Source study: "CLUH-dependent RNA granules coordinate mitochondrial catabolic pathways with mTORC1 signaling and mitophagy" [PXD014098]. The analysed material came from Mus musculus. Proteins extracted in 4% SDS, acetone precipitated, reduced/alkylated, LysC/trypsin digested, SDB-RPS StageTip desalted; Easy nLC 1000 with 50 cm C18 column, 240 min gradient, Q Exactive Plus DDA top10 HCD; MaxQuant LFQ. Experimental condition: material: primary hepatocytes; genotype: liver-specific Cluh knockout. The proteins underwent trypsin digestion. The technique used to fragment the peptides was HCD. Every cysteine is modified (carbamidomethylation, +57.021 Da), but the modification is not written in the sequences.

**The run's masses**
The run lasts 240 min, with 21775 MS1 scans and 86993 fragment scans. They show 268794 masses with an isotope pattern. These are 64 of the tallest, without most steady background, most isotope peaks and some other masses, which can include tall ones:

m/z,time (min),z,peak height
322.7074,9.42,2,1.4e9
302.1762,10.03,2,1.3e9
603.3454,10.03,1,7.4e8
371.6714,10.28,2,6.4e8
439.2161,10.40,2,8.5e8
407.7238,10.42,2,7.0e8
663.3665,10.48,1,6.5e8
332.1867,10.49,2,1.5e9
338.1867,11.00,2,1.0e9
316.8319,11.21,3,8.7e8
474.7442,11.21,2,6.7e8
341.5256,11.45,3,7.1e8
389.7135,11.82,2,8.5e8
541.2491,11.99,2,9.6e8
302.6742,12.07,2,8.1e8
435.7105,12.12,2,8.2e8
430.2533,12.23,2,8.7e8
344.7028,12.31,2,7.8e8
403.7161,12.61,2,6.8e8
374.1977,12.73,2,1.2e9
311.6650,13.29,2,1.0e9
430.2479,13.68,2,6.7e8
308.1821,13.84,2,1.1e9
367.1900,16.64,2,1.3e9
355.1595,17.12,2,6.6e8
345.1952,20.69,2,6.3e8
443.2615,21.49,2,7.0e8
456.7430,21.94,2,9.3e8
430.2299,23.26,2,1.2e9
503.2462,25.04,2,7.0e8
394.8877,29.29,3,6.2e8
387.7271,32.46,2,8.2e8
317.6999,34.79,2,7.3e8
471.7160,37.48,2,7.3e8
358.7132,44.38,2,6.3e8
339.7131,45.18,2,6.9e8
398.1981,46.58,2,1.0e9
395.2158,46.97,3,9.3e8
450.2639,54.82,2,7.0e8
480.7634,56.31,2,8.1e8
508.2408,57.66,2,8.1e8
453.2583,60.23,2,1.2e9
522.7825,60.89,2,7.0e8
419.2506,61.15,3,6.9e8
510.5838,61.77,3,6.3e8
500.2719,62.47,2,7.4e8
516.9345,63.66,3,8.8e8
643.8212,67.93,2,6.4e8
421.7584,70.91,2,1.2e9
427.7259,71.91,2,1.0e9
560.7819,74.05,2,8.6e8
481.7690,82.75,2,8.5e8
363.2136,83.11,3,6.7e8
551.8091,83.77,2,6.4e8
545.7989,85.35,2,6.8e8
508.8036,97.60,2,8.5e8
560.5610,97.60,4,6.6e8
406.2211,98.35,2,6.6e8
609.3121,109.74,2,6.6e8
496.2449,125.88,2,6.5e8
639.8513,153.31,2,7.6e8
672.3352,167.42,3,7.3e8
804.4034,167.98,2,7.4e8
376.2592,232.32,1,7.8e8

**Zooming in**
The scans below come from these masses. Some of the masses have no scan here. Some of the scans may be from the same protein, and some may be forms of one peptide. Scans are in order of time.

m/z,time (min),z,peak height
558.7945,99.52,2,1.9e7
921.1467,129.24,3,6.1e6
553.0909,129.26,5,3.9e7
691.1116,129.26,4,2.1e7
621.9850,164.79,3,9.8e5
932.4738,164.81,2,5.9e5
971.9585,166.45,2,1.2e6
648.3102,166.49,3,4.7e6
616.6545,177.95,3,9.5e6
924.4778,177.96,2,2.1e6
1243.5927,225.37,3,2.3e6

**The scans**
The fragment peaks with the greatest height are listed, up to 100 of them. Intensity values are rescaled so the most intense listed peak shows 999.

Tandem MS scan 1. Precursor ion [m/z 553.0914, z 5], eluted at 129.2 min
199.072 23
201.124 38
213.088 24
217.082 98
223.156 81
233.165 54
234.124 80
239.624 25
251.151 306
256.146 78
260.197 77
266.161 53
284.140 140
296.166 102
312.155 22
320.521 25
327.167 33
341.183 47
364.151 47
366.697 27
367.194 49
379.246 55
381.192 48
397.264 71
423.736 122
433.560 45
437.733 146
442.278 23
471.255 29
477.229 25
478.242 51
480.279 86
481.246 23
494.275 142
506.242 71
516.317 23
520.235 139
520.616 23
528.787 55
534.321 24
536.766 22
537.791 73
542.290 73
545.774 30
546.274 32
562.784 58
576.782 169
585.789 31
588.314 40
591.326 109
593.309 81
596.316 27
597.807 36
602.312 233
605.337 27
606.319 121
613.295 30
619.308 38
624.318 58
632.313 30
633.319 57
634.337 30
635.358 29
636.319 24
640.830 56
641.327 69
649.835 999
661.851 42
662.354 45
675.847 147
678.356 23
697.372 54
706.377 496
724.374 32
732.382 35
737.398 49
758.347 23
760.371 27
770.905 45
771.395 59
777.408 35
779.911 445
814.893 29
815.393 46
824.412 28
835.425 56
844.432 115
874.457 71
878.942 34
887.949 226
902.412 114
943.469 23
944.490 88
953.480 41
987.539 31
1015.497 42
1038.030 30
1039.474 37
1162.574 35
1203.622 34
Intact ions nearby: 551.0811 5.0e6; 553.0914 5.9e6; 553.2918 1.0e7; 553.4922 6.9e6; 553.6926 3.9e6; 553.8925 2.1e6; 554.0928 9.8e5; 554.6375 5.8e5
Assignments:
int. SE-18: 199.072
int. LS: 201.124
int. PD: 213.088
int. SE: 217.082
a2: 223.156
b2: 251.151
int. PW-28: 256.146
y2: 260.197
int. HK: 266.161
int. PW: 284.140
b5^2: 296.166
int. KPD: 341.183
int. SEF: 364.151
b3: 379.246
y10^3: 433.560
b7^2: 437.733
y11^3: 471.255
int. HKPD: 478.242
b8^2: 494.275
b9-18^2: 528.787
y4: 534.321
b9^2: 537.791
y8^2: 542.290
b5: 591.326
b10-18^2: 593.309
y9-17^2: 597.807
b10^2: 602.312
y9^2: 606.319
int. PWLSE: 613.295
y5: 635.358
y10-18^2: 640.830
y10-17^2: 641.327
y10^2: 649.835
b11^2: 675.847
y11-18^2: 697.372
y11^2: 706.377
y17^3: 724.374
b12^2: 732.382
int. PWLSEF: 760.371
y12-18^2: 770.905
y12-17^2: 771.395
y12^2: 779.911
y13-18^2: 835.425
y13^2: 844.432
b7: 874.457
y14-18^2: 878.942
y14^2: 887.949
y15^2: 944.490
b8: 987.539
b10: 1203.622
Proposed peptide: IHKPDPWLSEFLSQYRETHHIK
Probability: 0.99

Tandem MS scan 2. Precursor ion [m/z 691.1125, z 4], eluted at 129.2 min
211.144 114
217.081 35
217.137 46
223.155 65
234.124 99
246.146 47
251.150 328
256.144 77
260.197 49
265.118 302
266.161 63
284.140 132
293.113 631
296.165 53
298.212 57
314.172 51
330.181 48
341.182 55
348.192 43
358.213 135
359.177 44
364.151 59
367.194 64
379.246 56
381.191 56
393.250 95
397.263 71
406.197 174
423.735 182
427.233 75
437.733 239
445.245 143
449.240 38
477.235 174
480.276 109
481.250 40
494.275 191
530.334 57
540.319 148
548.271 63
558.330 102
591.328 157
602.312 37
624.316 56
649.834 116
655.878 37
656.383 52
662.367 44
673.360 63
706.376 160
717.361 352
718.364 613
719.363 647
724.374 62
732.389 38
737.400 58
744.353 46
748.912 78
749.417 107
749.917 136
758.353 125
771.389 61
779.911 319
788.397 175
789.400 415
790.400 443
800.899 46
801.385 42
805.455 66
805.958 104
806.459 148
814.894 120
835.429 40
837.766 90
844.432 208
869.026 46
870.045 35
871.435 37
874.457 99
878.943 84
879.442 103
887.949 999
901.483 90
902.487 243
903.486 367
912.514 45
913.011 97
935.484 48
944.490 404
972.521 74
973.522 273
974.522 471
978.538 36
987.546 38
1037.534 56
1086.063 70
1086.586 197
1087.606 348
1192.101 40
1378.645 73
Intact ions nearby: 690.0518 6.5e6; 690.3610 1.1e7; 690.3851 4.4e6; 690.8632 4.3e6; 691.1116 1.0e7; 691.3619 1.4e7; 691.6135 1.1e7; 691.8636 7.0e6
The same neutral mass as scan 1, in a different charge state and at about the same time. Recurring here: scan 1's y2, y10^2, y11^2, y12^2, y13^2, y14^2, y15^2 and y17^3.
Assignments:
a2: 223.155
b2: 251.150
y2: 260.197
b5^2: 296.165
int. FLS-18: 330.181
int. KPD: 341.182
int. FLS: 348.192
int. SEF: 364.151
b3: 379.246
b7^2: 437.733
int. LSEF: 477.235
b8^2: 494.275
b5: 591.328
b10^2: 602.312
y10^2: 649.834
y11^2: 706.376
y17^3: 724.374
b12^2: 732.389
y12^2: 779.911
y13-18^2: 835.429
y20^3: 837.766
y13^2: 844.432
b7: 874.457
y14-18^2: 878.943
y14-17^2: 879.442
y14^2: 887.949
y7-17: 903.486
y15-18^2: 935.484
y15^2: 944.490
b8: 987.546
y16^2: 1037.534
y17^2: 1086.063
y19^2: 1192.101
Proposed peptide: IHKPDPWLSEFLSQYRETHHIK
Probability: 0.99

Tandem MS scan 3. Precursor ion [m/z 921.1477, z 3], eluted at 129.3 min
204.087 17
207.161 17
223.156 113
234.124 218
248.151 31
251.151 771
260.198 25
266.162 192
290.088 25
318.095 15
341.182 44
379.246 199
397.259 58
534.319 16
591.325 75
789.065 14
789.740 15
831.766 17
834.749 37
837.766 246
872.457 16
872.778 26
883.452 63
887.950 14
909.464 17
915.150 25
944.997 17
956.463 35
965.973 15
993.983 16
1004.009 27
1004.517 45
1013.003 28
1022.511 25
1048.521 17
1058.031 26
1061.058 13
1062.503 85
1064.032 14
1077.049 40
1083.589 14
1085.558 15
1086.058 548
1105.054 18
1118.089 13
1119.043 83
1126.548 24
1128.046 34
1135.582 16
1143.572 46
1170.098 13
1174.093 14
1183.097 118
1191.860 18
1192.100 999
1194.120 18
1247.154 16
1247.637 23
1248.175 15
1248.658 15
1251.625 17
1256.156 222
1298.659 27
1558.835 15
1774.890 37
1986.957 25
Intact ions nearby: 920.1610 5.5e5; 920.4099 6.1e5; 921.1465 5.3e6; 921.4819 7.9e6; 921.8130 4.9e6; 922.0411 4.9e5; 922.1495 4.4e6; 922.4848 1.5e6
The same neutral mass as scan 2, at another charge and at about the same time. The peaks in common include scan 2's b2, b3, b5, y2, y14^2, y17^2, y19^2 and y20^3.
Assignments:
a2: 223.156
b2: 251.151
y2: 260.198
int. HK: 266.162
int. KPD: 341.182
b3: 379.246
y3: 397.259
y4: 534.319
b5: 591.325
y20^3: 837.766
y21^3: 883.452
y14^2: 887.950
precursor-18^3: 915.150
b17^2: 1064.032
y17-18^2: 1077.049
y8: 1083.589
y17^2: 1086.058
y18^2: 1143.572
b19-18^2: 1174.093
b19^2: 1183.097
y19^2: 1192.100
y20-18^2: 1247.154
y20-17^2: 1247.637
b20^2: 1251.625
y20^2: 1256.156
y10: 1298.659
y12: 1558.835
y14: 1774.890
Proposed peptide: IHKPDPWLSEFLSQYRETHHIK
Probability: 0.99

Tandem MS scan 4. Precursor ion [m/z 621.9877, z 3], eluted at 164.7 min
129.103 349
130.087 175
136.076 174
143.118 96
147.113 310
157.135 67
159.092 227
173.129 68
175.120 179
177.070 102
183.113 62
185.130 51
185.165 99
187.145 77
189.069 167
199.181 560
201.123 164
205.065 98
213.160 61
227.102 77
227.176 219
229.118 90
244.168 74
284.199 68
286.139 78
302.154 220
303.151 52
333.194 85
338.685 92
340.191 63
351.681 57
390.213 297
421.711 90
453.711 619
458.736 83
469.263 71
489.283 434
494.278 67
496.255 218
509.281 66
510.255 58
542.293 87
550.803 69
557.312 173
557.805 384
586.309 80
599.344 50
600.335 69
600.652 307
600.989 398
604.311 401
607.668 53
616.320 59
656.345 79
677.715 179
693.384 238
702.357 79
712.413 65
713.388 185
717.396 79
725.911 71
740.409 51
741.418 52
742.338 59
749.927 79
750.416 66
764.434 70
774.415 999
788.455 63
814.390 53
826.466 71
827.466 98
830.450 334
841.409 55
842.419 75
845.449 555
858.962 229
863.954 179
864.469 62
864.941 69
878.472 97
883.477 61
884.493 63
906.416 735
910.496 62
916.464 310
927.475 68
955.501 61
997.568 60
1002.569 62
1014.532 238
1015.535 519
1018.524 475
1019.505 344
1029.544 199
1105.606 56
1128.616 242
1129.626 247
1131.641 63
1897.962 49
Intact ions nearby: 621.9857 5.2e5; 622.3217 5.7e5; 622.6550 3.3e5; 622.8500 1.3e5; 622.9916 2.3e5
Assignments:
y1-18: 129.103
y1-17: 130.087
y1: 147.113
Imm-W: 159.092
a2: 177.070
b2: 205.065
int. GLD: 286.139
int. GPF: 302.154
b5^2: 303.151
y2: 333.194
y3: 390.213
b8^2: 453.711
y4: 489.283
b9^2: 510.255
precursor-64^3: 600.652
precursor-64^3 13C: 600.989
y5: 604.311
precursor-17^3: 616.320
int. PFRVSD: 702.357
y6: 717.396
y7: 774.415
y15^2: 830.450
b8-64: 842.419
y8: 845.449
y16^2: 858.962
b8: 906.416
b9-64: 955.501
b9: 1019.505
Proposed peptide: M(ox)GPFRVSDLAGLDVGWK
Probability: 0.99

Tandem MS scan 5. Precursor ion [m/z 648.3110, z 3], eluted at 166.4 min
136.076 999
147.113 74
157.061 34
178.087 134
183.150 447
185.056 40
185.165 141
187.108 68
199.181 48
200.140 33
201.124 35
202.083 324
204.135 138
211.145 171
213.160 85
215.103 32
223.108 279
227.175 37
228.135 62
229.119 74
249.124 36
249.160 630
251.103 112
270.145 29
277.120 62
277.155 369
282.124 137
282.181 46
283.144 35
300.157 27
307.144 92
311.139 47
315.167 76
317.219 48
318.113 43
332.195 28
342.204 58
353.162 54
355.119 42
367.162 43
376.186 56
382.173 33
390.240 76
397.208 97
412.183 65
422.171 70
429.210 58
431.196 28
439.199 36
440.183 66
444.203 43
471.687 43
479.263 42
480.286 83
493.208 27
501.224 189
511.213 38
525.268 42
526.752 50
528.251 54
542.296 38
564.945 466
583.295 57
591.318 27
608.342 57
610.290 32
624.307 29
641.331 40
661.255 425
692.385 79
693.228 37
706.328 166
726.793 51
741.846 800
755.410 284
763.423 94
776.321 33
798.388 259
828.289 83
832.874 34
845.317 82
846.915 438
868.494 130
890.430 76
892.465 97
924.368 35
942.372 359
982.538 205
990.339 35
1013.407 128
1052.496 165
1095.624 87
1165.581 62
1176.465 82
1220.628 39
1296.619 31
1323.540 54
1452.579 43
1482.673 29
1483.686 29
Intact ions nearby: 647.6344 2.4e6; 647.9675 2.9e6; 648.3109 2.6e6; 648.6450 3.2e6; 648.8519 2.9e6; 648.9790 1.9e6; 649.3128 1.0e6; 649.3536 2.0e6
Assignments:
Imm-Y: 136.076
y1: 147.113
a2: 223.108
b2: 251.103
int. PIA: 282.181
int. IAD: 300.157
y3-17: 315.167
int. ADM: 318.113
y3: 332.195
int. PIAD: 397.208
int. IADM: 431.196
y4: 479.263
y9^2: 526.752
int. PIADM: 528.251
y15^3: 564.945
y10^2: 583.295
int. PIADML: 641.331
y6: 692.385
y12^2: 706.328
y13^2: 741.846
y7: 763.423
y14^2: 798.388
y15^2: 846.915
y16^2: 890.430
y8: 892.465
y9: 1052.496
y10: 1165.581
y11: 1296.619
y13: 1482.673
y13 13C: 1483.686
Proposed peptide: YSPIADMLCEAGRFGQK
Probability: 0.90
Other contenders: YSPIADMLCEAGRFQGK (confidence 0.10)
Two adjacent residues could be the other way round.
Apparently also in the isolation window: SNLNIFQYIGK/2 at m/z 648.85, with b2 202.083, y2 204.135, y3 317.219, b4 429.210, y4 480.286, b5 542.296, y5 608.342, y6 755.410, y7 868.494, y8 982.538, y9 1095.624

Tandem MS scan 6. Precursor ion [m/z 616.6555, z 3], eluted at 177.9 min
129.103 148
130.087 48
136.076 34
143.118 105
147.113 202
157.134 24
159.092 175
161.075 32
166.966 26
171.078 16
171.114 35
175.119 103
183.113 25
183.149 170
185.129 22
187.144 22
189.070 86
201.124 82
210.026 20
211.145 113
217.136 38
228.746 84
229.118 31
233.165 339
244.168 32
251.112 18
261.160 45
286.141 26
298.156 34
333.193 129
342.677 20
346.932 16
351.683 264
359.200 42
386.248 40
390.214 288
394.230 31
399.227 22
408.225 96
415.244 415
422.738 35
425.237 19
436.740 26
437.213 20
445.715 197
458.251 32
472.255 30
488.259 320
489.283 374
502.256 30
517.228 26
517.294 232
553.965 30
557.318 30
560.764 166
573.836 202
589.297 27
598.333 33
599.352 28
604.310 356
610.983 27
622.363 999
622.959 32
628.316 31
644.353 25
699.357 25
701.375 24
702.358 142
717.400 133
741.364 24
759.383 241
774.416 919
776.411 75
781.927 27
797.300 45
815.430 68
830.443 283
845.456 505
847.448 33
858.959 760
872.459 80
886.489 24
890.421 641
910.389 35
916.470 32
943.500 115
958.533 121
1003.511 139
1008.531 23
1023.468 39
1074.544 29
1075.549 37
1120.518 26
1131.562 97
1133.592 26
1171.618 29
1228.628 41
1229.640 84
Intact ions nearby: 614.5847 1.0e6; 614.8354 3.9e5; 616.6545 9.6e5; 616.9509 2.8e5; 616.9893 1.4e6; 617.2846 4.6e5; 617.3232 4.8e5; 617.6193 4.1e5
Relative to scan 4, the neutral mass is about 16.00 Da lighter. The peaks in common include that scan's y3, y4, y5, y6, y7, y8, y15^2 and y16^2. Shifted by that mass, divided by the ion's charge: that scan's b2 to 189.070, b8 to 890.421, b8^2 to 445.715, b9 to 1003.511, b9^2 to 502.256.
Assignments:
y1-18: 129.103
y1-17: 130.087
int. GL-28: 143.118
y1: 147.113
int. LA-28: 157.134
Imm-W: 159.092
a2: 161.075
int. GL: 171.114
int. LA: 185.129
b2: 189.070
int. DL-28: 201.124
int. DL: 229.118
b5-18^2: 286.141
y2: 333.193
y6^2: 359.200
y3: 390.214
b8^2: 445.715
int. GPFR: 458.251
y4-17: 472.255
y4: 489.283
b9^2: 502.256
y15^3: 553.965
b5: 589.297
y5: 604.310
precursor-17^3: 610.983
int. PFRVSD: 702.358
y6: 717.400
y7: 774.416
y14^2: 781.927
y15^2: 830.443
y8: 845.456
y16^2: 858.959
b8: 890.421
y9: 958.533
b9: 1003.511
b10: 1074.544
b10 13C: 1075.549
b11: 1131.562
Proposed peptide: MGPFRVSDLAGLDVGWK
Probability: 0.99

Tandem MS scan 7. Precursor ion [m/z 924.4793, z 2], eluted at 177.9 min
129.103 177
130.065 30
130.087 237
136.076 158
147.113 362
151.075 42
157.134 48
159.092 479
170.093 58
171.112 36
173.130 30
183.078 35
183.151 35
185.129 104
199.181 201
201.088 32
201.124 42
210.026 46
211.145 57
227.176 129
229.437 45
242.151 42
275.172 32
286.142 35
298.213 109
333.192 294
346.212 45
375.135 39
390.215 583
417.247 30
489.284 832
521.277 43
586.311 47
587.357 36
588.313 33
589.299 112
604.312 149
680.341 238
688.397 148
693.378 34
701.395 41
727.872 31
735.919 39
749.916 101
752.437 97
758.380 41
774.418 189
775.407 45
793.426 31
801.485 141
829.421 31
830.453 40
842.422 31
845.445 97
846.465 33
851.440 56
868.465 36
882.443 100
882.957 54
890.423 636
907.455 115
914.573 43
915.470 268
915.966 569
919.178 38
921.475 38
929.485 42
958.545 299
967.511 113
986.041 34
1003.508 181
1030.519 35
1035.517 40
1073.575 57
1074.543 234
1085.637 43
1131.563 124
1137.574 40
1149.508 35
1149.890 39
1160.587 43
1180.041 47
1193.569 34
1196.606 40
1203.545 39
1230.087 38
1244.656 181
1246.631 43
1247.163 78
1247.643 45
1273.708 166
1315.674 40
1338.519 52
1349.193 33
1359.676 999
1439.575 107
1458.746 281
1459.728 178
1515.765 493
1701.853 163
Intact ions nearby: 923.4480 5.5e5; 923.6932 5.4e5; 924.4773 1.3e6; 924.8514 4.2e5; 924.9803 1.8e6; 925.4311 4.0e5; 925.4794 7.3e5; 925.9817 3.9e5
The same neutral mass as scan 6, in a different charge state and at about the same time. Recurring here: scan 6's y2, y3, y4, y5, y7, y8, y9 and y15^2.
Assignments:
y1-18: 129.103
y1-17: 130.087
y1: 147.113
int. LA-28: 157.134
Imm-W: 159.092
int. GL: 171.112
int. LA: 185.129
int. LAG: 242.151
int. GLD: 286.142
y2: 333.192
y3: 390.215
y4: 489.284
b5: 589.299
y5: 604.312
b13^2: 680.341
b15^2: 758.380
y7: 774.418
y15^2: 830.453
b16-18^2: 842.422
y8: 845.445
b8: 890.423
precursor-18^2: 915.470
precursor-17^2: 915.966
y9: 958.545
b9: 1003.508
y10: 1073.575
b10: 1074.543
b11: 1131.563
y11: 1160.587
b12: 1244.656
b13: 1359.676
b14: 1458.746
b15: 1515.765
b16: 1701.853
Proposed peptide: MGPFRVSDLAGLDVGWK
Probability: 0.99
Apparently also in the isolation window: ILESDRKEPLFGISTGNIITGLAAGAK/3 at m/z 924.52, with b2 227.176, y3 275.172, y4 346.212, y5 417.247, y7 587.357, y8 688.397, y9 801.485, y10 914.573, y12 1085.637, y14 1273.708

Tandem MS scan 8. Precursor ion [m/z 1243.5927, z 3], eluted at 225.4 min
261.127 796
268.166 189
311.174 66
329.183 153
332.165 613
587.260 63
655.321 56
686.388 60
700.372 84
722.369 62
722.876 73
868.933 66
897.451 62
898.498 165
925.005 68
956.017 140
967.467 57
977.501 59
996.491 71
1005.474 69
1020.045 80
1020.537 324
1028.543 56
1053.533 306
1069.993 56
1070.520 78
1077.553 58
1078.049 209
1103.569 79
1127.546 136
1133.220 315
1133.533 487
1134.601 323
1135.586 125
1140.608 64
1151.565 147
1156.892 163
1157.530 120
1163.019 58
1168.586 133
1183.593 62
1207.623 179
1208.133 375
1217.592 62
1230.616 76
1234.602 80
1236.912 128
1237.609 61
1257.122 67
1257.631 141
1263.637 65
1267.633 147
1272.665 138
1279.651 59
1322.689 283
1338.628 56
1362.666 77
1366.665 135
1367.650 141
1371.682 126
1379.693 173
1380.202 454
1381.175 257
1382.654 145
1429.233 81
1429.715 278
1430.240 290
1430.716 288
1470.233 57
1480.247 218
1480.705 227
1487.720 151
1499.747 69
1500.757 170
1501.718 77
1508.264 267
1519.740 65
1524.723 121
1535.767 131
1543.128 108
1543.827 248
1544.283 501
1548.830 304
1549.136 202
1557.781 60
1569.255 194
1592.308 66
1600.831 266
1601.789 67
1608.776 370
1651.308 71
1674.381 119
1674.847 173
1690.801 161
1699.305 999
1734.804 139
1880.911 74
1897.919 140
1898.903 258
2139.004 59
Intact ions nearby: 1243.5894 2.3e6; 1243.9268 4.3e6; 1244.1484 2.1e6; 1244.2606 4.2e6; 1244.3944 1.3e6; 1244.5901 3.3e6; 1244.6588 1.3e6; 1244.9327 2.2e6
Assignments:
b2: 261.127
b3-64: 268.166
b3: 332.165
y5: 655.321
y15^2: 868.933
y7: 897.451
y18^2: 1005.474
y9: 1053.533
y19^2: 1069.993
y30^3: 1156.892
y10: 1168.586
y11: 1267.633
b23^2: 1338.628
y24^2: 1366.665
y12: 1382.654
y25^2: 1430.716
y26^2: 1487.720
y27^2: 1569.255
y14: 1608.776
y29-17^2: 1690.801
y29^2: 1699.305
y30^2: 1734.804
y17: 1880.911
y19: 2139.004
Proposed peptide: M(ox)LAPYYNQGYFLIEEGSKPEDVDGVLEEFGFR
Probability: 0.99

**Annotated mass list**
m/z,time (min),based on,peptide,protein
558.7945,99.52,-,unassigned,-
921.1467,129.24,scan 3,IHKPDPWLSEFLSQYRETHHIK,Ehhadh
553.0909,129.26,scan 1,IHKPDPWLSEFLSQYRETHHIK,Ehhadh
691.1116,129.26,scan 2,IHKPDPWLSEFLSQYRETHHIK,Ehhadh
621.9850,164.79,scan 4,M(ox)GPFRVSDLAGLDVGWK,Ehhadh
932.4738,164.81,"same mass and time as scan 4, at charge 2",M(ox)GPFRVSDLAGLDVGWK,Ehhadh
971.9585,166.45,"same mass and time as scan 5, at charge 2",YSPIADMLCEAGRFGQK,Ehhadh
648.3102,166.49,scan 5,YSPIADMLCEAGRFGQK,Ehhadh
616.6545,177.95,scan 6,MGPFRVSDLAGLDVGWK,Ehhadh
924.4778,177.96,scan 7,MGPFRVSDLAGLDVGWK,Ehhadh
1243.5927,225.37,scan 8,M(ox)LAPYYNQGYFLIEEGSKPEDVDGVLEEFGFR,Ehhadh

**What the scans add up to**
- Scans 1, 2, 3, 4, 5, 6, 7 and 8: 4 peptides of Peroxisomal bifunctional enzyme (Ehhadh, Q9DBM2). These scans cover residues 479-527, 553-569 and 584-605 of its 718 residues.